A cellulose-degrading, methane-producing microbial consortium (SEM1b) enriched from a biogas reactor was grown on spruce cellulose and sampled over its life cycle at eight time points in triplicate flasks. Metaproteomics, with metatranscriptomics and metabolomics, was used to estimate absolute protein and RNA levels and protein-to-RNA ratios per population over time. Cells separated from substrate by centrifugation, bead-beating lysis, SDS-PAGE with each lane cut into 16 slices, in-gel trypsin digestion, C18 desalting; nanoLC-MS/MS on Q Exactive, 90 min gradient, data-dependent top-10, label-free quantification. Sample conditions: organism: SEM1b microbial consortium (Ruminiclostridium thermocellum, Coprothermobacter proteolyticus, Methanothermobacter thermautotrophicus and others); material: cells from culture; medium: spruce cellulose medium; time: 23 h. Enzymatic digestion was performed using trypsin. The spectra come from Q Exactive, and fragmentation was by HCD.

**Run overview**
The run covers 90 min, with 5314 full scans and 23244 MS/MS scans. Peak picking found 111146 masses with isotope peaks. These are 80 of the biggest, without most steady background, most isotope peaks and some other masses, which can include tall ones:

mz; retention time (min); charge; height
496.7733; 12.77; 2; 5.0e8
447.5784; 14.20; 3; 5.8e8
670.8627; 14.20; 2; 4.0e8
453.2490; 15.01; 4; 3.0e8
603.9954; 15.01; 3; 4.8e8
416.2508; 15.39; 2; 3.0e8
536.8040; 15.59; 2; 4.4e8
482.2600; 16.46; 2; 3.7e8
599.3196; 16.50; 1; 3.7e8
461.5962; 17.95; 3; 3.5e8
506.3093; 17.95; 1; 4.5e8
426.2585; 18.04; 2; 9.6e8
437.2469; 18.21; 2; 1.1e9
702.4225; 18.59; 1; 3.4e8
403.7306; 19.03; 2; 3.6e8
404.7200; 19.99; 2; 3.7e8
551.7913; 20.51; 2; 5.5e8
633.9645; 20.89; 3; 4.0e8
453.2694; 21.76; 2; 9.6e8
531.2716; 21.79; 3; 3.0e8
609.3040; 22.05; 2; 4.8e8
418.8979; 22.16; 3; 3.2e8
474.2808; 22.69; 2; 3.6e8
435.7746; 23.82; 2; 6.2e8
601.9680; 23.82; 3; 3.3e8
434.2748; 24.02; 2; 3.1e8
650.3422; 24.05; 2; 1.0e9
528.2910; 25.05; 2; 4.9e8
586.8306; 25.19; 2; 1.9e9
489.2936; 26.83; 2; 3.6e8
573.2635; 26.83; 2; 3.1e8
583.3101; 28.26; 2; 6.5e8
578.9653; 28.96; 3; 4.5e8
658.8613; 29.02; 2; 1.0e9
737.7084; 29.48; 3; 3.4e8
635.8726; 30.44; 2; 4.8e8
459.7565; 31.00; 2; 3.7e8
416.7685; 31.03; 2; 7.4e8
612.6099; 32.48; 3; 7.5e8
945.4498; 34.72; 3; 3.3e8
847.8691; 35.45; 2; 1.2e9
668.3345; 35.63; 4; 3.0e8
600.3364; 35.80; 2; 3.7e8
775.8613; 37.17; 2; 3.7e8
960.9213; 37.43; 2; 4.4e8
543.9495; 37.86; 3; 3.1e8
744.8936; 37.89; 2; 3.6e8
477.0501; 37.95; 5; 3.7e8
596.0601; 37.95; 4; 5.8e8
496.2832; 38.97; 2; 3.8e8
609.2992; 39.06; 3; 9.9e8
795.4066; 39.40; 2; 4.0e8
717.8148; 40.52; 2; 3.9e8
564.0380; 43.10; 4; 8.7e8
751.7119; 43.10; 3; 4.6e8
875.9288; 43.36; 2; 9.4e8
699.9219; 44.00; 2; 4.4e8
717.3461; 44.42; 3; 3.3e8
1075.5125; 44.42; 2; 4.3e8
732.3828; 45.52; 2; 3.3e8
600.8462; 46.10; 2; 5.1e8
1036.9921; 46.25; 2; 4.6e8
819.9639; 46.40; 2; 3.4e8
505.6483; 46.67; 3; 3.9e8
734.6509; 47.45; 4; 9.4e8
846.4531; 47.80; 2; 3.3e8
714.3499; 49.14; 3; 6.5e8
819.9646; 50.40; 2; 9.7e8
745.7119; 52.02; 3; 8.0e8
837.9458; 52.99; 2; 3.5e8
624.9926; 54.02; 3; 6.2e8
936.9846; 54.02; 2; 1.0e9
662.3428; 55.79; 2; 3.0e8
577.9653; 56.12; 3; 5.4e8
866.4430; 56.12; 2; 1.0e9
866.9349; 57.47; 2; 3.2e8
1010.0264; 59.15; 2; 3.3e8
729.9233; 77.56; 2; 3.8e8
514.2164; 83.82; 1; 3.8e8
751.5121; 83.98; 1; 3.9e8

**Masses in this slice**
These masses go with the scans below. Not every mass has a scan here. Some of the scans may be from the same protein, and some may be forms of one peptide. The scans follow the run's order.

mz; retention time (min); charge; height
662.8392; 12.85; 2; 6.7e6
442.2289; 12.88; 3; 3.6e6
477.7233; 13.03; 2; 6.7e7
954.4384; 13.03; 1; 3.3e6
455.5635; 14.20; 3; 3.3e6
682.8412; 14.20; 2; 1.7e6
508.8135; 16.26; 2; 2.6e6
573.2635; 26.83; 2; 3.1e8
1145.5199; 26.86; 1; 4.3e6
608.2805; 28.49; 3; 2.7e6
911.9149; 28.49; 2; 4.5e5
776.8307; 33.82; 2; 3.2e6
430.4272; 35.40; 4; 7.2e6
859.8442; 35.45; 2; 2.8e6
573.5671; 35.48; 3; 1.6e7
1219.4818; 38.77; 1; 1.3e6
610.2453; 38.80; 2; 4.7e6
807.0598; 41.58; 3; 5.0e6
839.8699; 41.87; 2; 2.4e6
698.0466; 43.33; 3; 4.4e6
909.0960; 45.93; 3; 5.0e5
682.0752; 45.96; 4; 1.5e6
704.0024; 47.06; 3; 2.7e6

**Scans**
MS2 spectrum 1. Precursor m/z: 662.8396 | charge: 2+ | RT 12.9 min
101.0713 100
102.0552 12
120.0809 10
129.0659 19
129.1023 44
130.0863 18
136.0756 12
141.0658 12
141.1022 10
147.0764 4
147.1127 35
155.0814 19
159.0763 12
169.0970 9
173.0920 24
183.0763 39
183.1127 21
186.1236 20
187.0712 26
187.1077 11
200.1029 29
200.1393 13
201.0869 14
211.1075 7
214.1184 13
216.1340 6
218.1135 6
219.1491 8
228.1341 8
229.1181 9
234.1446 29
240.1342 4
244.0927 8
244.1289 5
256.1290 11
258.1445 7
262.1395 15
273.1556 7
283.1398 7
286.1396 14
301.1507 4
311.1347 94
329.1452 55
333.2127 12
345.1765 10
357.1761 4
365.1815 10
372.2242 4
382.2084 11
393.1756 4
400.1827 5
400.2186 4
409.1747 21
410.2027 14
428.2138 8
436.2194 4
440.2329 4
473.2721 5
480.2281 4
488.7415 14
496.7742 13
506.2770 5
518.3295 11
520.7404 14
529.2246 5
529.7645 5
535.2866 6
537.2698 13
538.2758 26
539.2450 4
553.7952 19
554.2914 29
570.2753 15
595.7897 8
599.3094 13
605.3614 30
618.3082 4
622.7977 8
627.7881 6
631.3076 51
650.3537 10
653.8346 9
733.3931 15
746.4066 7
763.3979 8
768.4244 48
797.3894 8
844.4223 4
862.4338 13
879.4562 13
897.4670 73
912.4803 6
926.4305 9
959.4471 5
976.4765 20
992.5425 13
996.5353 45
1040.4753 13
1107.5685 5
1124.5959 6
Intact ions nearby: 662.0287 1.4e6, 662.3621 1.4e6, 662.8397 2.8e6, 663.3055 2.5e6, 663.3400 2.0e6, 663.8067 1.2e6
Top candidate: EAQVEYSK(+57.02)VSK
How sure: probable, 90%
Other contenders: none close
Source protein: Extracellular solute-binding protein family 1 (Cthe_1020, A3DE73, Acetivibrio thermocellus)
Fragment ions: {"101.0713": "immonium Q", "311.1347": "b_3-H2O+", "897.4670": "y_7+", "329.1452": "b_3+", "768.4244": "y_6+", "996.5353": "y_8+", "129.1023": "y_1-H2O+", "183.0763": "b_2-H2O+", "147.1127": "y_1+", "605.3614": "y_5+", "200.1029": "int(AQ)", "234.1446": "y_2+", "554.2914": "y_9-NH3++", "173.0920": "a_2+", "553.7952": "y_9-H2O++", "130.0863": "y_1-NH3+", "201.0869": "b_2+", "410.2027": "b_4-H2O+", "200.1393": "int(QV-CO)", "879.4562": "y_7-H2O+", "537.2698": "b_9-H2O++", "102.0552": "a_1+", "136.0756": "immonium Y", "333.2127": "y_3+", "518.3295": "y_4+", "187.1077": "int(VS)", "169.0970": "int(VS-H2O)", "653.8346": "precursor-H2O++", "229.1181": "int(VE)", "428.2138": "b_4+", "228.1341": "int(QV)", "211.1075": "int(VE-H2O)", "273.1556": "int(SK(+57.02))", "1124.5959": "y_9+", "535.2866": "int(YSK(+57.02)V)", "216.1340": "y_2-H2O+", "1107.5685": "y_9-NH3+", "436.2194": "int(YSK(+57.02))", "301.1507": "a_3+", "539.2450": "b_5-H2O+", "400.2186": "a_4+", "440.2329": "y_7-H2O++", "372.2242": "int(SK(+57.02)V)", "357.1761": "int(QVE)"}

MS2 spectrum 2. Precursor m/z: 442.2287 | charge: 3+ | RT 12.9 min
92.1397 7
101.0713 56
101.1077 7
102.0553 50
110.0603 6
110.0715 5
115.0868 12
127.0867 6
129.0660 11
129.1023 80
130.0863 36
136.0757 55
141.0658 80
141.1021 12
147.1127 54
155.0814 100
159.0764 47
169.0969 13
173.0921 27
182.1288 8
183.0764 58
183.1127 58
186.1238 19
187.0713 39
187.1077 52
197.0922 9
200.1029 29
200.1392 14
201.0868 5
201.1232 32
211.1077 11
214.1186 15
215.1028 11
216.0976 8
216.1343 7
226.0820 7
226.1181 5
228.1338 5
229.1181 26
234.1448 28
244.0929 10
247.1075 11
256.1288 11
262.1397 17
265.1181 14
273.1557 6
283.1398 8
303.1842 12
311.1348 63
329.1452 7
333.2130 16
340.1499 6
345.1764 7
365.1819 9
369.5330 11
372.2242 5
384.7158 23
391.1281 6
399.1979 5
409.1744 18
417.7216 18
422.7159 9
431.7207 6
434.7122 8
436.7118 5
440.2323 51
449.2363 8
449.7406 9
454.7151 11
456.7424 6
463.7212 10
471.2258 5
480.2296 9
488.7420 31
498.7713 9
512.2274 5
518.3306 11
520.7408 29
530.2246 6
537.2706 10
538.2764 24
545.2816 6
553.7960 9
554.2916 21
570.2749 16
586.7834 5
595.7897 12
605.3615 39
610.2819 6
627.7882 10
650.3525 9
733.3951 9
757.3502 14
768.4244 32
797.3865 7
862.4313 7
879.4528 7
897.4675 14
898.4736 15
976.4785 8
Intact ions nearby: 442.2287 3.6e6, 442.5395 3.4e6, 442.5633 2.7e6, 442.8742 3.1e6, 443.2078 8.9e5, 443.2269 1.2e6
The same neutral mass as scan 1, in a different charge state and at about the same time. The peaks in common include scan 1's b_3+, y_1+, y_2+, y_3+, y_4+, y_5+, y_6+ and y_7+.
Top candidate: EAQVEYSK(+57.02)VSK
How sure: probable, 90%
Other contenders: none close
Source protein: Extracellular solute-binding protein family 1 (Cthe_1020, A3DE73, Acetivibrio thermocellus)
Fragment ions: {"129.1023": "y_1-H2O+", "311.1348": "b_3-H2O+", "183.0764": "b_2-H2O+", "101.0713": "immonium Q", "136.0757": "immonium Y", "147.1127": "y_1+", "440.2323": "y_7-H2O++", "102.0553": "a_1+", "605.3615": "y_5+", "130.0863": "y_1-NH3+", "768.4244": "y_6+", "234.1448": "y_2+", "173.0921": "a_2+", "384.7158": "y_6++", "554.2916": "y_9-NH3++", "333.2130": "y_3+", "898.4736": "y_7+ isotope", "897.4675": "y_7+", "303.1842": "y_5++", "518.3306": "y_4+", "537.2706": "b_9-H2O++", "449.7406": "y_7++ isotope", "553.7960": "y_9-H2O++", "498.7713": "y_8++", "449.2363": "y_7++", "329.1452": "b_3+", "879.4528": "y_7-H2O+", "101.1077": "immonium K", "216.1343": "y_2-H2O+", "372.2242": "int(SK(+57.02)V)", "201.0868": "b_2+"}

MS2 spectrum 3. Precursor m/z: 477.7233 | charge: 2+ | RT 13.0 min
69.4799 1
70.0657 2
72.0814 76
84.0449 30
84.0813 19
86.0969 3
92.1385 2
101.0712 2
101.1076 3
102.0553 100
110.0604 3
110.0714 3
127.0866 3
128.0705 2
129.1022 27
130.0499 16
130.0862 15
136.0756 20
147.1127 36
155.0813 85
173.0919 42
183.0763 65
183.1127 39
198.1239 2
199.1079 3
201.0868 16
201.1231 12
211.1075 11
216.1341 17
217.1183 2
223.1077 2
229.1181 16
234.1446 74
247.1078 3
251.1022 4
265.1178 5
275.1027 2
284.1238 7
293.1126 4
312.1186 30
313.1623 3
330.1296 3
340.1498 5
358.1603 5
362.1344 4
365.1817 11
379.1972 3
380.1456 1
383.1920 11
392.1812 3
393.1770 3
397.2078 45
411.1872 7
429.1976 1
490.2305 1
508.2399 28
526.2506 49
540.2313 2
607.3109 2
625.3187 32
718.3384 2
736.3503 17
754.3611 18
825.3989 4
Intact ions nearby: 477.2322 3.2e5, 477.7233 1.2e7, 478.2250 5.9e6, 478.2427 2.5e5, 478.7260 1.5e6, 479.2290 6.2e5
Relative to scan 2, this peptide measures about 370.23 Da lighter. Recurring here: scan 2's b_2+, y_1+ and y_2+.
Top candidate: EAQ(+0.98)VEYSK
How sure: confident, 99%
Other contenders: none close
Source protein: Extracellular solute-binding protein family 1 (Cthe_1020, A3DE73, Acetivibrio thermocellus)
Fragment ions: {"102.0553": "a_1+", "72.0814": "immonium V", "234.1446": "y_2+", "183.0763": "b_2-H2O+", "526.2506": "y_4+", "397.2078": "y_3+", "173.0919": "a_2+", "147.1127": "y_1+", "625.3187": "y_5+", "312.1186": "b_3-H2O+", "84.0449": "immonium E-H2O", "508.2399": "y_4-H2O+", "129.1022": "y_1-H2O+", "136.0756": "immonium Y", "84.0813": "immonium K-NH3", "754.3611": "y_6+", "736.3503": "y_6-H2O+", "216.1341": "y_2-H2O+", "229.1181": "int(Q(+0.98)V)", "201.0868": "b_2+", "130.0862": "y_1-NH3+", "201.1231": "int(Q(+0.98)V-CO)", "411.1872": "b_4-H2O+", "358.1603": "int(Q(+0.98)VE)", "265.1178": "int(EY-CO)", "340.1498": "int(Q(+0.98)VE-H2O)", "293.1126": "int(EY)", "362.1344": "int(EYS-H2O)", "825.3989": "y_7+", "251.1022": "int(YS)", "101.1076": "immonium K", "379.1972": "y_3-H2O+", "313.1623": "y_5++", "330.1296": "b_3+", "392.1812": "int(VEY)", "223.1077": "int(YS-CO)", "607.3109": "y_5-H2O+", "540.2313": "b_5-H2O+", "275.1027": "int(EY-H2O)", "217.1183": "y_2-NH3+", "429.1976": "b_4+", "380.1456": "int(EYS)"}

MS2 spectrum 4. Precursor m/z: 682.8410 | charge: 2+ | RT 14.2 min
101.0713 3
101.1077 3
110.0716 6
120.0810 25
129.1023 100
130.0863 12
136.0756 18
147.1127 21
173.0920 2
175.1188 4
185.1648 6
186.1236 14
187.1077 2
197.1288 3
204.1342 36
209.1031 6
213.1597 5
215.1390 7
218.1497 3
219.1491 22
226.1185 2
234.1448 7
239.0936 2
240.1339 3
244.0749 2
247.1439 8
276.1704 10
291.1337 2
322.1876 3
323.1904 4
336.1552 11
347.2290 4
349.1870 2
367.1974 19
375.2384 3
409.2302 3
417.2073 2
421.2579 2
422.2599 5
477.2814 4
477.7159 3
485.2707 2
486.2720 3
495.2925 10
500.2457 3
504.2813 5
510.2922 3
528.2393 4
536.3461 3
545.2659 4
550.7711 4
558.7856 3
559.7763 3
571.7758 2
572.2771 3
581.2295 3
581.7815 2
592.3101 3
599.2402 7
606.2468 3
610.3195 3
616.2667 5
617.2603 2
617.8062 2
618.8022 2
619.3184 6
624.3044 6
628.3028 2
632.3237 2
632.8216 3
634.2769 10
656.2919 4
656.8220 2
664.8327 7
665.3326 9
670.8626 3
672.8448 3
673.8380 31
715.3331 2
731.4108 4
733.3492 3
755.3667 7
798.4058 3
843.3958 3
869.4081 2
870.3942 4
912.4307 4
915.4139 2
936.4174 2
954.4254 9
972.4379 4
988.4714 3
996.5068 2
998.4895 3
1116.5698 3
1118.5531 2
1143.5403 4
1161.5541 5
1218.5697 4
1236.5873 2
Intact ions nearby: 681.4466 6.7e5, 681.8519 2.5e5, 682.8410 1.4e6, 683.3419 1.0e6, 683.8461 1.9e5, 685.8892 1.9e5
Top candidate: VFKEQVDKYGK with an aluminium ion in place of three protons (+23.958 Da); the site is not settled
How sure: probable, 90%
Other contenders: none close
Source protein: Extracellular solute-binding protein family 1 (Cthe_1020, A3DE73, Acetivibrio thermocellus)
Fragment ions: {"129.1023": "y_1-H2O+", "204.1342": "y_2+", "673.8380": "precursor-H2O++", "120.0810": "immonium F", "219.1491": "a_2+", "147.1127": "y_1+", "367.1974": "y_3+", "136.0756": "immonium Y", "186.1236": "y_2-H2O+", "130.0863": "y_1-NH3+", "276.1704": "int(FK)", "495.2925": "y_4+", "247.1439": "b_2+", "755.3667": "b_6+", "624.3044": "y_10-H2O++", "1161.5541": "b_9+", "972.4379": "y_8-H2O+", "870.3942": "b_7+", "1143.5403": "b_9-H2O+", "550.7711": "y_9-H2O++", "528.2393": "b_4+", "477.2814": "y_4-H2O+", "1218.5697": "b_10+", "656.2919": "b_5+", "375.2384": "b_3+", "572.2771": "b_9-H2O++", "500.2457": "a_4+", "592.3101": "y_5-H2O+", "559.7763": "y_9++", "101.1077": "immonium K", "998.4895": "b_8+", "101.0713": "immonium Q", "610.3195": "y_5+", "349.1870": "y_3-H2O+", "187.1077": "y_2-NH3+", "628.3028": "a_5+"}

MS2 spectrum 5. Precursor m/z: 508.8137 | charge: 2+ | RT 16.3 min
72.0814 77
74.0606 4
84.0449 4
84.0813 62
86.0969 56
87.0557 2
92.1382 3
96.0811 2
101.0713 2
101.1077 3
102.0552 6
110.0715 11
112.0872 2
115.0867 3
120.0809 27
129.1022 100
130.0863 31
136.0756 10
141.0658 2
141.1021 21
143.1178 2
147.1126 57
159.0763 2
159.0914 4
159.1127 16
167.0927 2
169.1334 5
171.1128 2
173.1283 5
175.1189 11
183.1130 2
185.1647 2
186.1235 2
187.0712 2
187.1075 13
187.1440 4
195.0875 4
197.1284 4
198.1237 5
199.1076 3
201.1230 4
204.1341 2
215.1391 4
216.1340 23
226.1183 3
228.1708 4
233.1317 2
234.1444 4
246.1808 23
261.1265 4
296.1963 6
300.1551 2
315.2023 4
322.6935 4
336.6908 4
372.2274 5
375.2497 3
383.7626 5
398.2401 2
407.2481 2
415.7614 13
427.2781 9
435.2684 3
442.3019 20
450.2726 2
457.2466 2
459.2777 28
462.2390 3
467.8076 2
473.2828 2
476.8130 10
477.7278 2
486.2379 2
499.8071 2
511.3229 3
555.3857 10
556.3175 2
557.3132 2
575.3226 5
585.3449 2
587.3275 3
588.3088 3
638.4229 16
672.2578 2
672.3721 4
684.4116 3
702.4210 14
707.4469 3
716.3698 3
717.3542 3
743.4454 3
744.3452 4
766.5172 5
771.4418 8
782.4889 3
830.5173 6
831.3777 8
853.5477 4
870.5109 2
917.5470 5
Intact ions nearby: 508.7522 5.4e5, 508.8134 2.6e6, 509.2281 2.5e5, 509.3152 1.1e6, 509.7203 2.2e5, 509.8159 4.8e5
Top candidate: VSKM(+15.99)LPVVK
How sure: confident, 99%
Other contenders: none close
Source protein: Extracellular solute-binding protein family 1 (Cthe_1020, A3DE73, Acetivibrio thermocellus)
Fragment ions: {"129.1022": "y_1-H2O+", "72.0814": "immonium V", "84.0813": "immonium K-NH3", "147.1126": "y_1+", "86.0969": "immonium L/I", "130.0863": "y_1-NH3+", "459.2777": "y_8++", "216.1340": "int(SK)", "246.1808": "y_2+", "442.3019": "y_4+", "159.1127": "a_2+", "638.4229": "y_6-CH4SO+", "702.4210": "y_6+", "415.7614": "y_7++", "187.1075": "b_2+", "476.8130": "precursor-CH4SO++", "555.3857": "y_5+", "427.2781": "y_8-CH4SO++", "771.4418": "b_7+", "296.1963": "int(PVV)", "830.5173": "y_7+", "575.3226": "b_5+", "917.5470": "y_8+", "169.1334": "int(PV-CO)", "766.5172": "y_7-CH4SO+", "198.1237": "int(SK-H2O)", "383.7626": "y_7-CH4SO++", "197.1284": "int(PV)", "853.5477": "y_8-CH4SO+", "672.3721": "b_6+", "315.2023": "b_3+", "336.6908": "b_6++", "228.1708": "y_2-H2O+", "261.1265": "int(M(+15.99)L)", "511.3229": "b_5-CH4SO+", "707.4469": "b_7-CH4SO+", "743.4454": "a_7+", "462.2390": "b_4+", "101.1077": "immonium K", "407.2481": "y_7-NH3++", "457.2466": "int(M(+15.99)LPV)", "233.1317": "int(M(+15.99)L-CO)", "870.5109": "b_8+", "557.3132": "b_5-H2O+", "499.8071": "precursor-H2O++", "450.2726": "y_8-H2O++", "398.2401": "b_4-CH4SO+"}
Probably mixed in: ADIENGIQR, charge 2, m/z 508.26; its peaks: y_1+ 175.1189, b_2+ 187.0712, b_3+ 300.1551, y_4+ 473.2828, y_5+ 587.3275, y_6+ 716.3698

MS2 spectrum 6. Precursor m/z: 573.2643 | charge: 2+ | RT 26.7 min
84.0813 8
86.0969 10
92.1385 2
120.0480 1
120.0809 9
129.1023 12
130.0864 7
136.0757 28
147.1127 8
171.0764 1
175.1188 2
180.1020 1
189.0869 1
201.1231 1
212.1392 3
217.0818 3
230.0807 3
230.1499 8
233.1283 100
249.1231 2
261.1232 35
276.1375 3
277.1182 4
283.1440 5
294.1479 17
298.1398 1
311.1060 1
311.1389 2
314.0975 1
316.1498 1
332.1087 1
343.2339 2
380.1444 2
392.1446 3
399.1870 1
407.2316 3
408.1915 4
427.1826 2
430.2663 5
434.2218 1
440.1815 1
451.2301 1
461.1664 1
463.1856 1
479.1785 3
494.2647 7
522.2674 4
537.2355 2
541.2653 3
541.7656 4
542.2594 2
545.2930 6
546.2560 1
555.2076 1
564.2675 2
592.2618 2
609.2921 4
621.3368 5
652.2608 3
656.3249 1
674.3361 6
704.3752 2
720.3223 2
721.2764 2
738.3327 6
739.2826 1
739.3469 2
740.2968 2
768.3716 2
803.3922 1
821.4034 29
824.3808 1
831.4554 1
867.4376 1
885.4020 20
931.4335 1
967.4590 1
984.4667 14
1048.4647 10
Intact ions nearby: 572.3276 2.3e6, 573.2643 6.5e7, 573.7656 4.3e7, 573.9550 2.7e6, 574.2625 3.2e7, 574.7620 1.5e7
Top candidate: PYFEDSLM(+15.99)K
How sure: confident, 99%
Other contenders: none close
Source protein: Extracellular solute-binding protein family 1 (Cthe_1020, A3DE73, Acetivibrio thermocellus)
Fragment ions: {"233.1283": "a_2+", "261.1232": "b_2+", "821.4034": "y_7-CH4SO+", "136.0757": "immonium Y", "885.4020": "y_7+", "294.1479": "y_2+", "984.4667": "y_8-CH4SO+", "129.1023": "y_1-H2O+", "86.0969": "immonium L/I", "1048.4647": "y_8+", "120.0809": "immonium F", "84.0813": "immonium K-NH3", "230.1499": "y_2-CH4SO+", "147.1127": "y_1+", "130.0864": "y_1-NH3+", "494.2647": "y_4+", "738.3327": "y_6+", "674.3361": "y_6-CH4SO+", "545.2930": "y_5-CH4SO+", "430.2663": "y_4-CH4SO+", "283.1440": "int(YF-CO)", "408.1915": "b_3+", "609.2921": "y_5+", "277.1182": "y_2-NH3+", "541.7656": "precursor-CH4SO++ isotope", "652.2608": "b_5+", "407.2316": "y_3+", "541.2653": "precursor-CH4SO++", "392.1446": "int(FED)", "479.1785": "int(FEDS)", "276.1375": "y_2-H2O+", "720.3223": "y_6-H2O+", "343.2339": "y_3-CH4SO+", "721.2764": "b_6-H2O+", "592.2618": "y_5-NH3+", "537.2355": "b_4+", "311.1389": "int(YF)", "298.1398": "int(DSL-H2O)", "555.2076": "int(YFED)", "332.1087": "int(EDS)", "314.0975": "int(EDS-H2O)", "201.1231": "int(SL)", "463.1856": "int(DSLM(+15.99))", "316.1498": "int(DSL)", "440.1815": "int(YFE)"}

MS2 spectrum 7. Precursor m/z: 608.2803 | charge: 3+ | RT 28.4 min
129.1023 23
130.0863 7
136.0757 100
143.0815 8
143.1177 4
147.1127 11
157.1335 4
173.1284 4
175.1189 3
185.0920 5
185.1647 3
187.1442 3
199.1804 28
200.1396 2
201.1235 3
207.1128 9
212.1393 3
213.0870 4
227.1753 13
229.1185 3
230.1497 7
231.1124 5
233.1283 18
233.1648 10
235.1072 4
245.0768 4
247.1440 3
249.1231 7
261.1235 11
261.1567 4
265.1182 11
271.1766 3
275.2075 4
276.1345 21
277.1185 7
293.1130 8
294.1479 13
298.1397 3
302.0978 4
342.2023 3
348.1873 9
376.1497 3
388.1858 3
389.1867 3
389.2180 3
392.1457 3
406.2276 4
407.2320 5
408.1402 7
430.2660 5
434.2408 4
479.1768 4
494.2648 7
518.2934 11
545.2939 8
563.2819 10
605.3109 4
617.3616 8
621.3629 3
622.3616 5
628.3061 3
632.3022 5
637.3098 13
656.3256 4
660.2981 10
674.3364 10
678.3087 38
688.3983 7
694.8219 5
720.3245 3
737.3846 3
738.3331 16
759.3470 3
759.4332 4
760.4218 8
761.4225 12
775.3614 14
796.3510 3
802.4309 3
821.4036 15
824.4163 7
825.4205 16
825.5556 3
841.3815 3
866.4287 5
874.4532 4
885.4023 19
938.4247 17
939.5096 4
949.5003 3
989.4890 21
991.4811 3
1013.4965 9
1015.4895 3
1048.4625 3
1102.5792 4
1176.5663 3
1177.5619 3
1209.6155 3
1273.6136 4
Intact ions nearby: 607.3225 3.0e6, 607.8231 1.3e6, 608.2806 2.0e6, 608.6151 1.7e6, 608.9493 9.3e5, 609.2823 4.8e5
Relative to scan 6, the neutral mass is about 677.31 Da heavier. Recurring here: that scan's y_1+, y_2+, y_3+, y_4+, y_6+, y_7+ and y_8+. Moved by the same mass: scan 6's b_2+ to 938.4247 (b_8+ here).
Top candidate: KAAYEDPYFEDSLM(+15.99)K
How sure: confident, 99%
Other contenders: none close
Source protein: Extracellular solute-binding protein family 1 (Cthe_1020, A3DE73, Acetivibrio thermocellus)
Fragment ions: {"136.0757": "immonium Y", "678.3087": "b_6+", "129.1023": "y_1-H2O+", "885.4023": "y_7+", "938.4247": "b_8+", "738.3331": "y_6+", "821.4036": "y_7-CH4SO+", "775.3614": "b_7+", "294.1479": "y_2+", "147.1127": "y_1+", "660.2981": "b_6-H2O+", "563.2819": "b_5+", "674.3364": "y_6-CH4SO+", "545.2939": "y_5-CH4SO+", "230.1497": "y_2-CH4SO+", "408.1402": "int(YED)", "277.1185": "y_2-NH3+", "494.2648": "y_4+", "130.0863": "y_1-NH3+", "407.2320": "y_3+", "430.2660": "y_4-CH4SO+", "479.1768": "int(AYED)", "434.2408": "b_4+", "720.3245": "y_6-H2O+", "376.1497": "int(DPY)", "1048.4625": "y_8+", "271.1766": "b_3+", "388.1858": "b_7++", "392.1457": "int(FED)", "200.1396": "b_2+"}

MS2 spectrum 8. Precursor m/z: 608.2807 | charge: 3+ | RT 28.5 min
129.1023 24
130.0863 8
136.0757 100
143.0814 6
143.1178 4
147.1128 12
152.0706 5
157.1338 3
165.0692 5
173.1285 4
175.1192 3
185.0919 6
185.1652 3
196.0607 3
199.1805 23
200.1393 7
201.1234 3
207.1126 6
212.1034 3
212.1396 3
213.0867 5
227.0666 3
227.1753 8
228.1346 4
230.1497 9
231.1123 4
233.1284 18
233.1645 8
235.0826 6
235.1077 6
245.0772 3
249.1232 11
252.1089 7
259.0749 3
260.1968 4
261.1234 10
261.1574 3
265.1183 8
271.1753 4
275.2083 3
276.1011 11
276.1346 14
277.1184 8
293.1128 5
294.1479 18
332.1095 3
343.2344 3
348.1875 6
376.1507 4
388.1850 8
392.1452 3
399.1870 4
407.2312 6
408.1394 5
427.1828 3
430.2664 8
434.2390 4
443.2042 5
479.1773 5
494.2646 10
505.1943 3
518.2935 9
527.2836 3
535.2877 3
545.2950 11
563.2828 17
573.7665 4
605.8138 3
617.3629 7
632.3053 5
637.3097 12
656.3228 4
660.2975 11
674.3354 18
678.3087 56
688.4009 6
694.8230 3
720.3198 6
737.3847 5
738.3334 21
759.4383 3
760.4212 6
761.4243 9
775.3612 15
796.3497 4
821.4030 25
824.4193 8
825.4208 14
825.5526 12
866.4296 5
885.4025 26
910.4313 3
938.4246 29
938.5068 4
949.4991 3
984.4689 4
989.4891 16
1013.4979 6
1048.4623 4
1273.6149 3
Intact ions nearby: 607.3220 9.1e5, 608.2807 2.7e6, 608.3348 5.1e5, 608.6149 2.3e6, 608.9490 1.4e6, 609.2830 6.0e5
Same precursor as scan 7 and at about the same time. The peaks in common include scan 7's b_8+, y_1+, y_2+, y_3+, y_4+, y_6+, y_7+ and y_8+.
Top candidate: KAAYEDPYFEDSLM(+15.99)K
How sure: confident, 99%
Other contenders: none close
Source protein: Extracellular solute-binding protein family 1 (Cthe_1020, A3DE73, Acetivibrio thermocellus)
Fragment ions: {"136.0757": "immonium Y", "678.3087": "b_6+", "938.4246": "b_8+", "885.4025": "y_7+", "821.4030": "y_7-CH4SO+", "129.1023": "y_1-H2O+", "738.3334": "y_6+", "294.1479": "y_2+", "233.1284": "int(PY-CO)", "674.3354": "y_6-CH4SO+", "563.2828": "b_5+", "775.3612": "b_7+", "147.1128": "y_1+", "660.2975": "b_6-H2O+", "545.2950": "y_5-CH4SO+", "261.1234": "int(PY)", "494.2646": "y_4+", "230.1497": "y_2-CH4SO+", "277.1184": "y_2-NH3+", "130.0863": "y_1-NH3+", "430.2664": "y_4-CH4SO+", "388.1850": "b_7++", "265.1183": "int(YE-CO)", "200.1393": "b_2+", "235.1077": "int(AY)", "143.0814": "int(AA)", "407.2312": "y_3+", "185.0919": "int(DP-CO)", "207.1126": "int(AY-CO)", "720.3198": "y_6-H2O+", "408.1394": "int(YED)", "213.0867": "int(DP)", "443.2042": "y_7++", "293.1128": "int(YE)", "479.1773": "int(AYED)", "271.1753": "b_3+", "984.4689": "y_8-CH4SO+", "434.2390": "b_4+", "1048.4623": "y_8+", "173.1285": "int(SL-CO)", "376.1507": "int(DPY)", "343.2344": "y_3-CH4SO+", "245.0772": "int(ED)", "332.1095": "int(EDS)", "227.0666": "int(ED-H2O)", "201.1234": "int(SL)", "505.1943": "int(YEDP)", "535.2877": "a_5+", "392.1452": "int(FED)", "910.4313": "a_8+"}

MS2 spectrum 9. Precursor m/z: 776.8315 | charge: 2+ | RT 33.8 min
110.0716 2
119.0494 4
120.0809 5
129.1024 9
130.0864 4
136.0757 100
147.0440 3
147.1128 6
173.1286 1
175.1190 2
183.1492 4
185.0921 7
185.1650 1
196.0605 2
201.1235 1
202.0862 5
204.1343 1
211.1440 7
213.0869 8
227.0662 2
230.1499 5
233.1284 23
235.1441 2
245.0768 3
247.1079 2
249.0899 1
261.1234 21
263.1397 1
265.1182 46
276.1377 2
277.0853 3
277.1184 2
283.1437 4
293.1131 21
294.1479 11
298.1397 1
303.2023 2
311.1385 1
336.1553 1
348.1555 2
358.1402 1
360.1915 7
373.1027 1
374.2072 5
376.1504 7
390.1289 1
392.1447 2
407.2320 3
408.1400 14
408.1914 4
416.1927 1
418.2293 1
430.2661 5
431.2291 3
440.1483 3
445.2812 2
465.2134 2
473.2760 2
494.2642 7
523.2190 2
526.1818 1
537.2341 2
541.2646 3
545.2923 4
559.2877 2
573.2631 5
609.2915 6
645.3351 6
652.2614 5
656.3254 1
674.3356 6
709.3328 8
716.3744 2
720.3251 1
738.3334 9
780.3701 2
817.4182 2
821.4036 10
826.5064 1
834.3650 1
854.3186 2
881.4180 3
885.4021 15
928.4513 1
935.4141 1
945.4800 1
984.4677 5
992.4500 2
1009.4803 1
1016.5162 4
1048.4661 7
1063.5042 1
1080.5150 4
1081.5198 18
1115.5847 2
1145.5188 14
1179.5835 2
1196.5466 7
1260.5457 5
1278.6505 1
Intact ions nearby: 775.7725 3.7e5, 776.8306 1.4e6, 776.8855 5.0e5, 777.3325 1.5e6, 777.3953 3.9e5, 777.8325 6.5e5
Against scan 7, this peptide measures about 270.17 Da lighter. Shared peaks include scan 7's y_1+, y_2+, y_3+, y_4+, y_6+, y_7+ and y_8+. Shifted by that mass: that scan's b_5+ to 293.1131 (b_2+ here), b_6+ to 408.1400 (b_3+ here).
Top candidate: YEDPYFEDSLM(+15.99)K
How sure: confident, 99%
Other contenders: none close
Source protein: Extracellular solute-binding protein family 1 (Cthe_1020, A3DE73, Acetivibrio thermocellus)
Fragment ions: {"136.0757": "immonium Y", "265.1182": "a_2+", "233.1284": "int(PY-CO)", "293.1131": "b_2+", "261.1234": "int(PY)", "1081.5198": "y_9-CH4SO+", "885.4021": "y_7+", "408.1400": "b_3+", "1145.5188": "y_9+", "294.1479": "y_2+", "821.4036": "y_7-CH4SO+", "738.3334": "y_6+", "129.1024": "y_1-H2O+", "213.0869": "int(DP)", "185.0921": "int(DP-CO)", "376.1504": "int(DPY)", "494.2642": "y_4+", "1048.4661": "y_8+", "1196.5466": "y_10-CH4SO+", "147.1128": "y_1+", "674.3356": "y_6-CH4SO+", "609.2915": "y_5+", "573.2631": "y_9++", "652.2614": "int(PYFED)", "430.2661": "y_4-CH4SO+", "984.4677": "y_8-CH4SO+", "230.1499": "y_2-CH4SO+", "1260.5457": "y_10+", "120.0809": "immonium F", "545.2923": "y_5-CH4SO+", "408.1914": "int(PYF)", "130.0864": "y_1-NH3+", "283.1437": "int(YF-CO)", "245.0768": "int(ED)", "541.2646": "y_9-CH4SO++", "407.2320": "y_3+", "537.2341": "int(PYFE)", "276.1377": "y_2-H2O+", "227.0662": "int(ED-H2O)", "277.1184": "y_2-NH3+", "392.1447": "int(FED)", "523.2190": "int(DPYF)", "720.3251": "y_6-H2O+", "311.1385": "int(YF)", "390.1289": "b_3-H2O+", "201.1235": "int(SL)", "173.1286": "int(SL-CO)"}

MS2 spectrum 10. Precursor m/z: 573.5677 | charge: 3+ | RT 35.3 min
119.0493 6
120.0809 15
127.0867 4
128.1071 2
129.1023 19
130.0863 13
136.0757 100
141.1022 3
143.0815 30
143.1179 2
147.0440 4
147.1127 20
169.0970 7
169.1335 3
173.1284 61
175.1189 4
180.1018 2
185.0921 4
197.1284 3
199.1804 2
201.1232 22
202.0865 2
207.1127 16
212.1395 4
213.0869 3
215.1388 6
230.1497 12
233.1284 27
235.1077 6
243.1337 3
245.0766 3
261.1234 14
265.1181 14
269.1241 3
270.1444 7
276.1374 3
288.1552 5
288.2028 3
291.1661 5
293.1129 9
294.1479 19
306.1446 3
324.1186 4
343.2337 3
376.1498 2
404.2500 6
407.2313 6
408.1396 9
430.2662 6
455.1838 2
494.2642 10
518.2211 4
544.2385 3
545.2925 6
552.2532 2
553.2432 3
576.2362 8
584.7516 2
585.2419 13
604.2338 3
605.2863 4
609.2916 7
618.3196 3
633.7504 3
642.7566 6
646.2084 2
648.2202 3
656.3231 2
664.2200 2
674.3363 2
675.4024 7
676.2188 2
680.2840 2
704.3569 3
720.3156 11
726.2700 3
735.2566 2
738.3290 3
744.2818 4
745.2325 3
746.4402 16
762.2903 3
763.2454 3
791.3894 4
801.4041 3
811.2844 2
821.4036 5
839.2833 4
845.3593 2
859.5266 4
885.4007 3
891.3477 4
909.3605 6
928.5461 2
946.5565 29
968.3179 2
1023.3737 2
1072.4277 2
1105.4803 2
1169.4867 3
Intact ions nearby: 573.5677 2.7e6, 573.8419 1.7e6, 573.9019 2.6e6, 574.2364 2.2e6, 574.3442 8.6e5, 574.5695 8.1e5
Compared with scan 7, the neutral mass is about 104.14 Da lighter. Shared peaks include that scan's y_1+, y_2+, y_3+ and y_4+.
Top candidate: AAYEDPYFEDSLM(+15.99)K + an aluminium ion in place of three protons (+23.958 Da) (site open)
How sure: probable, 90%
Other contenders: none close
Source protein: Extracellular solute-binding protein family 1 (Cthe_1020, A3DE73, Acetivibrio thermocellus)
Fragment ions: {"136.0757": "immonium Y", "143.0815": "b_2+", "147.1127": "y_1+", "129.1023": "y_1-H2O+", "294.1479": "y_2+", "120.0809": "immonium F", "585.2419": "y_9++", "130.0863": "y_1-NH3+", "230.1497": "y_2-CH4SO+", "494.2642": "y_4+", "408.1396": "int(YED)", "576.2362": "y_9-H2O++", "609.2916": "y_5+", "909.3605": "y_7+", "642.7566": "y_10++", "430.2662": "y_4-CH4SO+", "407.2313": "y_3+", "545.2925": "y_5-CH4SO+", "744.2818": "y_6-H2O+", "891.3477": "y_7-H2O+", "762.2903": "y_6+", "553.2432": "y_9-CH4SO++", "306.1446": "b_3+", "343.2337": "y_3-CH4SO+", "1169.4867": "y_9+", "633.7504": "y_10-H2O++", "276.1374": "y_2-H2O+", "376.1498": "int(DPY)", "455.1838": "y_7++", "676.2188": "int(PYFE(+23.96)D)", "1105.4803": "y_9-CH4SO+", "845.3593": "y_7-CH4SO+", "1072.4277": "y_8+"}

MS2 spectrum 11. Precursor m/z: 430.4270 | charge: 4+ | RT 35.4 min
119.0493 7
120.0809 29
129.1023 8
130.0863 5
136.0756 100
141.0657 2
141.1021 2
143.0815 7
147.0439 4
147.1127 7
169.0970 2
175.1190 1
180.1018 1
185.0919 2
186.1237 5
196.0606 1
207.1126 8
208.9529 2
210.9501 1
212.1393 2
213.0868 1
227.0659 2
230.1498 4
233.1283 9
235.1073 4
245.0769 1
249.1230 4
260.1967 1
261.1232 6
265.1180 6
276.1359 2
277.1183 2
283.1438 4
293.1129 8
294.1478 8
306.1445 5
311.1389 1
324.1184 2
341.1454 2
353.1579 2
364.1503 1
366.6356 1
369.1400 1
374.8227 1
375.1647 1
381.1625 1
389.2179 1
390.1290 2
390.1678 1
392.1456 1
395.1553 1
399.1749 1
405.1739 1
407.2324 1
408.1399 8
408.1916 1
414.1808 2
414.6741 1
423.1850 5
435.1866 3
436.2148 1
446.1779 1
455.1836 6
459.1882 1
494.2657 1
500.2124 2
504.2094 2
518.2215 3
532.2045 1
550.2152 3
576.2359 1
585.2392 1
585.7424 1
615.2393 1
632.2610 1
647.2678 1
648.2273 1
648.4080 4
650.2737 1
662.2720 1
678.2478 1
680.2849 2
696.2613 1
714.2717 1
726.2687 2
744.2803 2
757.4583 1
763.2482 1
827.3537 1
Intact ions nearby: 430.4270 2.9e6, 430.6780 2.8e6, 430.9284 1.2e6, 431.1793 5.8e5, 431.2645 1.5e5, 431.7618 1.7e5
Same neutral mass as scan 10, in a different charge state and at about the same time. A modification may sit on another residue here, which would move the fragments between the two sites. The peaks in common include scan 10's b_2+, b_3+, y_1+, y_2+, y_3+, y_4+, y_7++ and y_9++.
Top candidate: AAYEDPYFEDSLM(+15.99)K with an aluminium ion in place of three protons (+23.958 Da) (unlocalised)
How sure: probable, 90%
Other contenders: none close
Source protein: Extracellular solute-binding protein family 1 (Cthe_1020, A3DE73, Acetivibrio thermocellus)
Fragment ions: {"136.0756": "immonium Y", "120.0809": "immonium F", "233.1283": "int(PY-CO)", "294.1478": "y_2+", "408.1399": "int(YED)", "129.1023": "y_1-H2O+", "207.1126": "int(AY-CO)", "293.1129": "int(YE)", "147.1127": "y_1+", "143.0815": "b_2+", "455.1836": "y_7++", "265.1180": "int(YE-CO)", "261.1232": "int(PY)", "423.1850": "y_7-CH4SO++", "306.1445": "b_3+", "130.0863": "y_1-NH3+", "283.1438": "int(YF-CO)", "230.1498": "y_2-CH4SO+", "235.1073": "int(AY)", "550.2152": "b_5+", "435.1866": "b_4+", "277.1183": "y_2-NH3+", "276.1359": "y_2-H2O+", "744.2803": "y_6-H2O+", "185.0919": "int(DP-CO)", "227.0659": "int(ED-H2O)", "390.1290": "int(YED-H2O)", "763.2482": "int(PYFED(+23.96)S)", "585.7424": "y_9++ isotope", "615.2393": "y_5-H2O+", "364.1503": "int(AYE)", "213.0868": "int(DP)", "245.0769": "int(ED)", "494.2657": "y_4+", "407.2324": "y_3+", "446.1779": "y_7-H2O++", "532.2045": "b_5-H2O+", "311.1389": "int(YF)", "576.2359": "y_9-H2O++", "585.2392": "y_9++", "647.2678": "b_6+", "408.1916": "int(PYF)"}

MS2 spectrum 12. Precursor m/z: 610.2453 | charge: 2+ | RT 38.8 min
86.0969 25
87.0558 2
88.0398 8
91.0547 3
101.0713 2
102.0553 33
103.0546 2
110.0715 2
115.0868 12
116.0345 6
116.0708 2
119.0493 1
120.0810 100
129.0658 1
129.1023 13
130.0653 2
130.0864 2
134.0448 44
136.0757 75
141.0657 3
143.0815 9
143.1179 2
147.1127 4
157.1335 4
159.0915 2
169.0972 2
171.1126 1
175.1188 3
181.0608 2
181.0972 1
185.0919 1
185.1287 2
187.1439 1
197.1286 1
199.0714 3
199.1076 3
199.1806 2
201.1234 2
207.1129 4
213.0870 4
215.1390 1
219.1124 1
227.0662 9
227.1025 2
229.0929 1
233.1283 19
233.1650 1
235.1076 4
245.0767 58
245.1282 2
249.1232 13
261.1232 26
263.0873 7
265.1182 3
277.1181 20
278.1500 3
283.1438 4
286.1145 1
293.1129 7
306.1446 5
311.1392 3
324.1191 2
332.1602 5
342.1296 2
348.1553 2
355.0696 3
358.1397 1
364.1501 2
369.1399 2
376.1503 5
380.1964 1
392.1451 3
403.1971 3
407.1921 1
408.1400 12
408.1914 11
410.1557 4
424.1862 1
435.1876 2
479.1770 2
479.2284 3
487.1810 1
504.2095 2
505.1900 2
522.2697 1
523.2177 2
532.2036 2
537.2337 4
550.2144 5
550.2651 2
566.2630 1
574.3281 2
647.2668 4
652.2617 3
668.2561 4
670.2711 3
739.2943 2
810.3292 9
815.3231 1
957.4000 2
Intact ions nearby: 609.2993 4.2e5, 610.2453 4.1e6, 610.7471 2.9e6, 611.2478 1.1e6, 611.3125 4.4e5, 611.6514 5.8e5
Against scan 11, the neutral mass is about 499.20 Da lighter. Shared peaks include scan 11's b_2+, b_3+, b_4+, b_5+ and b_6+.
Top candidate: AAYEDPYFED
How sure: confident, 99%
Other contenders: none close
Source protein: Extracellular solute-binding protein family 1 (Cthe_1020, A3DE73, Acetivibrio thermocellus)
Fragment ions: {"120.0810": "immonium F", "136.0757": "immonium Y", "245.0767": "y_2-H2O+", "134.0448": "y_1+", "102.0553": "immonium E", "261.1232": "int(PY)", "277.1181": "int(FE)", "233.1283": "int(PY-CO)", "249.1232": "int(FE-CO)", "408.1400": "int(YED)", "115.0868": "a_2+", "408.1914": "int(PYF)", "143.0815": "b_2+", "810.3292": "b_7+", "88.0398": "immonium D", "263.0873": "y_2+", "293.1129": "int(YE)", "116.0345": "y_1-H2O+", "376.1503": "int(DPY)", "306.1446": "b_3+", "550.2144": "b_5+", "647.2668": "b_6+", "235.1076": "int(AY)", "283.1438": "int(YF-CO)", "537.2337": "int(PYFE)", "410.1557": "y_3+", "207.1129": "int(AY-CO)", "213.0870": "int(DP)", "652.2617": "y_5-H2O+", "311.1392": "int(YF)", "670.2711": "y_5+", "392.1451": "y_3-H2O+", "278.1500": "a_3+", "265.1182": "int(YE-CO)", "435.1876": "b_4+", "957.4000": "b_8+", "532.2036": "b_5-H2O+", "479.1770": "int(AYED)", "324.1191": "int(EDP-H2O)", "505.1900": "int(YEDP)", "364.1501": "int(AYE)", "523.2177": "int(DPYF)", "342.1296": "int(EDP)", "185.0919": "int(DP-CO)", "407.1921": "a_4+"}

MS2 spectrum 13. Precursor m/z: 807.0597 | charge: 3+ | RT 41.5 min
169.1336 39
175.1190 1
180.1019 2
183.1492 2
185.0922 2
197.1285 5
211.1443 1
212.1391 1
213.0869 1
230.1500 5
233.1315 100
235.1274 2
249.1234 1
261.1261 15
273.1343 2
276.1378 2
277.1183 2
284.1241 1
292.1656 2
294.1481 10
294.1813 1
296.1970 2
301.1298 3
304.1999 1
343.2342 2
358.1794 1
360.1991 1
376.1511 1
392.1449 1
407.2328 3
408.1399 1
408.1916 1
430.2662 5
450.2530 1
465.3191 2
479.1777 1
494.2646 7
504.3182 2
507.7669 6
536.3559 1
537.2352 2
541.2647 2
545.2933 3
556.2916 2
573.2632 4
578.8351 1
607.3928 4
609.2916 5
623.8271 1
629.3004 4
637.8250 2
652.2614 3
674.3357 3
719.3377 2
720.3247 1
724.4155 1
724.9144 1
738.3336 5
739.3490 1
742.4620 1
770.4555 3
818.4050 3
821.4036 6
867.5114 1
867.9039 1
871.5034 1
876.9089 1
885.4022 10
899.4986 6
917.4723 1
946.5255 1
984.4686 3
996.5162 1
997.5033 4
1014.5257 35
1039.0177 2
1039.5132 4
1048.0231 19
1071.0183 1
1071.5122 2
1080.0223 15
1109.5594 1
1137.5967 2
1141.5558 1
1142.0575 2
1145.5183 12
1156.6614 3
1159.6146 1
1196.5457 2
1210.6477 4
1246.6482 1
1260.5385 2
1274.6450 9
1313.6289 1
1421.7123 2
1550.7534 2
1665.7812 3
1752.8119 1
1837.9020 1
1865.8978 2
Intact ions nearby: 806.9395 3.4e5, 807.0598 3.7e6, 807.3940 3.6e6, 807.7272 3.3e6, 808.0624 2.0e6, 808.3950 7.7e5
Relative to scan 8, the neutral mass is about 596.34 Da heavier. Shared peaks include scan 8's y_2+, y_3+, y_4+, y_6+ and y_7+. Moved by the same mass: that scan's b_3+ to 867.5114 (b_8+ here), b_5+ to 1159.6146 (b_10+ here), b_6+ to 1274.6450 (b_11+ here).
Top candidate: MLPVVK(+57.02)AAYEDPYFEDSLM(+15.99)K
How sure: likely, 65%
Other contenders: none close
Source protein: Extracellular solute-binding protein family 1 (Cthe_1020, A3DE73, Acetivibrio thermocellus), if the peptide is right
Fragment ions: {"1145.5183": "y_9+", "885.4022": "y_7+", "294.1481": "y_2+", "1274.6450": "b_11+", "494.2646": "y_4+", "821.4036": "y_7-CH4SO+", "738.3336": "y_6+", "230.1500": "y_2-CH4SO+", "609.2916": "y_5+", "430.2662": "y_4-CH4SO+", "573.2632": "y_9++", "545.2933": "y_5-CH4SO+", "674.3357": "y_6-CH4SO+", "984.4686": "y_8-CH4SO+", "407.2328": "y_3+", "277.1183": "y_2-NH3+", "276.1378": "y_2-H2O+", "637.8250": "b_11++", "343.2342": "y_3-CH4SO+", "541.2647": "y_9-CH4SO++", "1260.5385": "y_10+", "1196.5457": "y_10-CH4SO+", "1246.6482": "a_11+", "867.5114": "b_8+", "1159.6146": "b_10+", "720.3247": "y_6-H2O+"}

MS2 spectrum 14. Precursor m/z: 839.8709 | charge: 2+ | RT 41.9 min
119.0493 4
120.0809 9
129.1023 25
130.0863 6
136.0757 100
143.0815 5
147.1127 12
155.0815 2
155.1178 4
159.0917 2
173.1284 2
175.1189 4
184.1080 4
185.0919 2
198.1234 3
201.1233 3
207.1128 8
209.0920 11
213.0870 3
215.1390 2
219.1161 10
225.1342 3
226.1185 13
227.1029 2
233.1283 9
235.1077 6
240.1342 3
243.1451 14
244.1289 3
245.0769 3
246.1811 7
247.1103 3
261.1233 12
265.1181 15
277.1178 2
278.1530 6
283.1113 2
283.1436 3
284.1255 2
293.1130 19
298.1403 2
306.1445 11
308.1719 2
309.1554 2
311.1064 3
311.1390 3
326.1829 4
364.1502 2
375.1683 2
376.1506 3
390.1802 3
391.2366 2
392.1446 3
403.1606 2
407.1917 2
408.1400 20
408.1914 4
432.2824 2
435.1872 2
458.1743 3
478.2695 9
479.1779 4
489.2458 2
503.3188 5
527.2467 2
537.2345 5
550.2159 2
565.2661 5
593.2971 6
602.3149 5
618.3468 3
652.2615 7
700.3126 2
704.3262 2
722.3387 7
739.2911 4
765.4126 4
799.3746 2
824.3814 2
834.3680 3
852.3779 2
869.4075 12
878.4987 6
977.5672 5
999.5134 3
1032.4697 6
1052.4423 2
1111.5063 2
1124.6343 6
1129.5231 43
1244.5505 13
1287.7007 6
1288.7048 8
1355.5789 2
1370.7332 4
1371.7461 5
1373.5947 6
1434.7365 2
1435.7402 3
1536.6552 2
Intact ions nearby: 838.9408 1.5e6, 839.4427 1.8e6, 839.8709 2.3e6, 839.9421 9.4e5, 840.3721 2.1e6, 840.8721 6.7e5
Compared with scan 12, this peptide measures about 459.25 Da heavier. The peaks in common include scan 12's b_2+, b_3+, b_4+ and b_5+. Shifted by that mass: that scan's y_1+ to 593.2971 (y_5+ here), y_2+ to 722.3387 (y_6+ here), y_3+ to 869.4075 (y_7+ here), y_5+ to 1129.5231 (y_9+ here).
Top candidate: AAYEDPYFEDSLMK
How sure: confident, 99%
Other contenders: none close
Source protein: Extracellular solute-binding protein family 1 (Cthe_1020, A3DE73, Acetivibrio thermocellus)
Fragment ions: {"136.0757": "immonium Y", "1129.5231": "y_9+", "129.1023": "y_1-H2O+", "408.1400": "int(YED)", "293.1130": "int(YE)", "265.1181": "int(YE-CO)", "1244.5505": "y_10+", "869.4075": "y_7+", "261.1233": "y_2-NH3+", "147.1127": "y_1+", "306.1445": "b_3+", "120.0809": "immonium F", "478.2695": "y_4+", "207.1128": "int(AY-CO)", "652.2615": "int(PYFED)", "722.3387": "y_6+", "1032.4697": "y_8+", "593.2971": "y_5+", "1373.5947": "y_11+", "130.0863": "y_1-NH3+", "278.1530": "y_2+", "235.1077": "int(AY)", "143.0815": "b_2+", "565.2661": "y_9++", "537.2345": "int(PYFE)", "408.1914": "int(PYF)", "479.1779": "int(AYED)", "739.2911": "int(PYFEDS)", "376.1506": "int(DPY)", "392.1446": "int(FED)", "245.0769": "int(ED)", "283.1436": "int(YF-CO)", "311.1390": "int(YF)", "201.1233": "int(SL)", "213.0870": "int(DP)", "435.1872": "b_4+", "1355.5789": "y_11-H2O+", "852.3779": "y_7-NH3+", "407.1917": "a_4+", "185.0919": "int(DP-CO)", "364.1502": "int(AYE)", "550.2159": "b_5+", "173.1284": "int(SL-CO)", "1111.5063": "y_9-H2O+", "391.2366": "y_3+", "277.1178": "int(FE)", "1536.6552": "y_12+", "704.3262": "y_6-H2O+"}

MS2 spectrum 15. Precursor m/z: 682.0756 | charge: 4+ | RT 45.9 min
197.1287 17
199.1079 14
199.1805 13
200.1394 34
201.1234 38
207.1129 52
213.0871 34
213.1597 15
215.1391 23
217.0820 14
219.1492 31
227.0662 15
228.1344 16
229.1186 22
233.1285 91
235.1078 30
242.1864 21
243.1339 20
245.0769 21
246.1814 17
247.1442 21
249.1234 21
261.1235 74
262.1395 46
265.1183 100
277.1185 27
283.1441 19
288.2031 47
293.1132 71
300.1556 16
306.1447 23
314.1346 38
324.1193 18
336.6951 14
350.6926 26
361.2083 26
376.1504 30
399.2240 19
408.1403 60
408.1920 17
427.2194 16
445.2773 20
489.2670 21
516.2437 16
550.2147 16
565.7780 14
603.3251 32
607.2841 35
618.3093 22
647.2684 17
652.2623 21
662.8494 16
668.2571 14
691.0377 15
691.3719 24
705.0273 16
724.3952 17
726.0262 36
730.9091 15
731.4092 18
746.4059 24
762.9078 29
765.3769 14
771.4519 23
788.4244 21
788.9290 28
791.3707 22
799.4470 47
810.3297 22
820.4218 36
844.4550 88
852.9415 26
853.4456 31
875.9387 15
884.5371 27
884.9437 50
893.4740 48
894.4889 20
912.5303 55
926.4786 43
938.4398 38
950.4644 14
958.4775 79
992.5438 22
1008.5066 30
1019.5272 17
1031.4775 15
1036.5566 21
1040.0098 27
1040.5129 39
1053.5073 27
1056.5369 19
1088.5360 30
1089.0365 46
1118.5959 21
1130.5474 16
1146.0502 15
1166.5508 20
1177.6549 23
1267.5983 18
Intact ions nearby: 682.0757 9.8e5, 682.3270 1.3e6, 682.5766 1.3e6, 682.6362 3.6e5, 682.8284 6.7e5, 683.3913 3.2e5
Against scan 10, the neutral mass is about 1006.59 Da heavier. Shared peaks include that scan's b_3+. Shifted by that mass, divided by the ion's charge: that scan's y_7++ to 958.4775 (y_15++ here), y_9++ to 1088.5360 (y_17++ here), y_10++ to 1146.0502 (y_18++ here).
Top candidate: AAYEDPYFEDSLM(+15.99)K(+57.02)VFKEQVDK
How sure: probable, 90%
Other contenders: none close
Source protein: Extracellular solute-binding protein family 1 (Cthe_1020, A3DE73, Acetivibrio thermocellus)
Fragment ions: {"958.4775": "y_15++", "408.1403": "int(YED)", "884.9437": "y_14++", "893.4740": "y_7+", "262.1395": "y_2+", "1089.0365": "y_17++ isotope", "926.4786": "y_15-CH4SO++", "1040.5129": "y_16++ isotope", "726.0262": "y_17+++", "820.4218": "y_13++", "853.4456": "y_14-CH4SO++ isotope", "1088.5360": "y_17++", "376.1504": "int(DPY)", "762.9078": "y_12++", "788.9290": "y_13-CH4SO++ isotope", "1040.0098": "y_16++", "361.2083": "y_3+", "852.9415": "y_14-CH4SO++", "746.4059": "y_6+", "1177.6549": "y_9+", "306.1447": "b_3+", "618.3093": "y_5+", "810.3297": "b_7+", "992.5438": "y_8+", "652.2623": "int(PYFED)", "489.2670": "y_4+", "788.4244": "y_13-CH4SO++", "1056.5369": "y_17-CH4SO++", "731.4092": "y_12-CH4SO++ isotope", "408.1920": "int(PYF)", "647.2684": "b_6+", "550.2147": "b_5+", "662.8494": "y_10++", "730.9091": "y_12-CH4SO++", "875.9387": "y_14-H2O++", "1146.0502": "y_18++"}

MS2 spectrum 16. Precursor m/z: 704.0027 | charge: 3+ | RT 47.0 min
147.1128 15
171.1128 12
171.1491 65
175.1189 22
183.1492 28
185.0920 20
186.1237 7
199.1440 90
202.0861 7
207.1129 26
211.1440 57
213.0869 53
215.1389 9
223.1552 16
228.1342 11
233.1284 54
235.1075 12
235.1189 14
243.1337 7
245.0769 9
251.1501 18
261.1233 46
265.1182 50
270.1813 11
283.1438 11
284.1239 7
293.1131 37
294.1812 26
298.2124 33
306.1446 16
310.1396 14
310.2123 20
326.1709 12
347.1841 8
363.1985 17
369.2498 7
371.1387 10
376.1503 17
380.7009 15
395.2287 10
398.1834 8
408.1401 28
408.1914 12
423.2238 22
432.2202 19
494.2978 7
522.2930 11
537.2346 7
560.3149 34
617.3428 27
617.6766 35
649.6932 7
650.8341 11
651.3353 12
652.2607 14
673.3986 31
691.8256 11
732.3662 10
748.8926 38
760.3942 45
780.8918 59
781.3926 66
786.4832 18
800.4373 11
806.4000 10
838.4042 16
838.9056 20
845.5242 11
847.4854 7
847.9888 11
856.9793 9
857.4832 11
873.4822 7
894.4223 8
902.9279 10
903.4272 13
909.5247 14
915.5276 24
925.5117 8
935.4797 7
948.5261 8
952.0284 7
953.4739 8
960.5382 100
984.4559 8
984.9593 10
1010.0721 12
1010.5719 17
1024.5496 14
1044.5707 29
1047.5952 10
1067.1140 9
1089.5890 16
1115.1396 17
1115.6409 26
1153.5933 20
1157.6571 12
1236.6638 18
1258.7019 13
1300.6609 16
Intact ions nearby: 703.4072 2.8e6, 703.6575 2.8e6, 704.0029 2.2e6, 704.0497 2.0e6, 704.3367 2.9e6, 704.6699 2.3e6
Top candidate: AAYEDPYFEDSLMK(+57.02)VFK
How sure: unlikely, 30%
Other contenders: AAYEDPYFEDSLM(+57.02)KVFK - unlikely, 10%
These differ only in where the modification sits.
Source protein: Extracellular solute-binding protein family 1 (Cthe_1020, A3DE73, Acetivibrio thermocellus), if the peptide is right
Fragment ions, assuming the first: {"781.3926": "y_12++ isotope", "780.8918": "y_12++", "294.1812": "y_2+", "838.9056": "y_13++ isotope", "1153.5933": "y_9+", "1300.6609": "y_10+", "838.4042": "y_13++", "306.1446": "b_3+", "147.1128": "y_1+", "1024.5496": "y_8+", "909.5247": "y_7+", "903.4272": "y_14++ isotope", "651.3353": "y_10++ isotope", "650.8341": "y_10++", "984.9593": "y_15++ isotope", "902.9279": "y_14++", "732.3662": "y_11++", "984.4559": "y_15++"}

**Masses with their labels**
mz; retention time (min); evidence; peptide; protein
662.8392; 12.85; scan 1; EAQVEYSK(+57.02)VSK; Extracellular solute-binding protein family 1 (A3DE73)
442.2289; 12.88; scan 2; EAQVEYSK(+57.02)VSK; Extracellular solute-binding protein family 1 (A3DE73)
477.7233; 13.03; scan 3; EAQ(+0.98)VEYSK; Extracellular solute-binding protein family 1 (A3DE73)
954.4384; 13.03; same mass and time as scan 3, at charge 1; EAQ(+0.98)VEYSK; Extracellular solute-binding protein family 1 (A3DE73)
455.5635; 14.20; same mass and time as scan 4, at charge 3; VFKEQVDKYGK, carrying an aluminium ion in place of three protons (+23.958 Da) at an undetermined site; Extracellular solute-binding protein family 1 (A3DE73)
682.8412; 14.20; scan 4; VFKEQVDKYGK plus an aluminium ion in place of three protons (+23.958 Da), site not determined; Extracellular solute-binding protein family 1 (A3DE73)
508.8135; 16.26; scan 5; VSKM(+15.99)LPVVK; Extracellular solute-binding protein family 1 (A3DE73)
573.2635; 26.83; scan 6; PYFEDSLM(+15.99)K; Extracellular solute-binding protein family 1 (A3DE73)
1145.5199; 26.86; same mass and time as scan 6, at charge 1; PYFEDSLM(+15.99)K; Extracellular solute-binding protein family 1 (A3DE73)
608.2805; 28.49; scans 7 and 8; KAAYEDPYFEDSLM(+15.99)K; Extracellular solute-binding protein family 1 (A3DE73)
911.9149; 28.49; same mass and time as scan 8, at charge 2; KAAYEDPYFEDSLM(+15.99)K; Extracellular solute-binding protein family 1 (A3DE73)
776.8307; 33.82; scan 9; YEDPYFEDSLM(+15.99)K; Extracellular solute-binding protein family 1 (A3DE73)
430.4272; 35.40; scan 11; AAYEDPYFEDSLM(+15.99)K and an aluminium ion in place of three protons (+23.958 Da), position not fixed by the fragments; Extracellular solute-binding protein family 1 (A3DE73)
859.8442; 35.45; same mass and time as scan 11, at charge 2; AAYEDPYFEDSLM(+15.99)K with an aluminium ion in place of three protons (+23.958 Da); the site is not settled; Extracellular solute-binding protein family 1 (A3DE73)
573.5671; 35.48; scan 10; AAYEDPYFEDSLM(+15.99)K with an aluminium ion in place of three protons (+23.958 Da) (unlocalised); Extracellular solute-binding protein family 1 (A3DE73)
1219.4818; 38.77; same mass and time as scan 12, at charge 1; AAYEDPYFED; Extracellular solute-binding protein family 1 (A3DE73)
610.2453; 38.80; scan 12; AAYEDPYFED; Extracellular solute-binding protein family 1 (A3DE73)
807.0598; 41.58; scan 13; MLPVVK(+57.02)AAYEDPYFEDSLM(+15.99)K (uncertain); Extracellular solute-binding protein family 1 (A3DE73), if the peptide is right
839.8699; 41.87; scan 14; AAYEDPYFEDSLMK; Extracellular solute-binding protein family 1 (A3DE73)
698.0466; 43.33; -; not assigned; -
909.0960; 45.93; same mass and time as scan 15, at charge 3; AAYEDPYFEDSLM(+15.99)K(+57.02)VFKEQVDK; Extracellular solute-binding protein family 1 (A3DE73)
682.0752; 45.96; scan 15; AAYEDPYFEDSLM(+15.99)K(+57.02)VFKEQVDK; Extracellular solute-binding protein family 1 (A3DE73)
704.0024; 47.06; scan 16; AAYEDPYFEDSLMK(+57.02)VFK (only a guess); Extracellular solute-binding protein family 1 (A3DE73), if the peptide is right

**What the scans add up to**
- Scans 1, 2, 3, 4, 5, 6, 7, 8, 9, 10, 11, 12, 14 and 15: 10 peptides of Extracellular solute-binding protein family 1 (Cthe_1020, A3DE73, Acetivibrio thermocellus). These scans cover residues 360-401 of its 459 residues. Scans 13 and 16 may belong here too.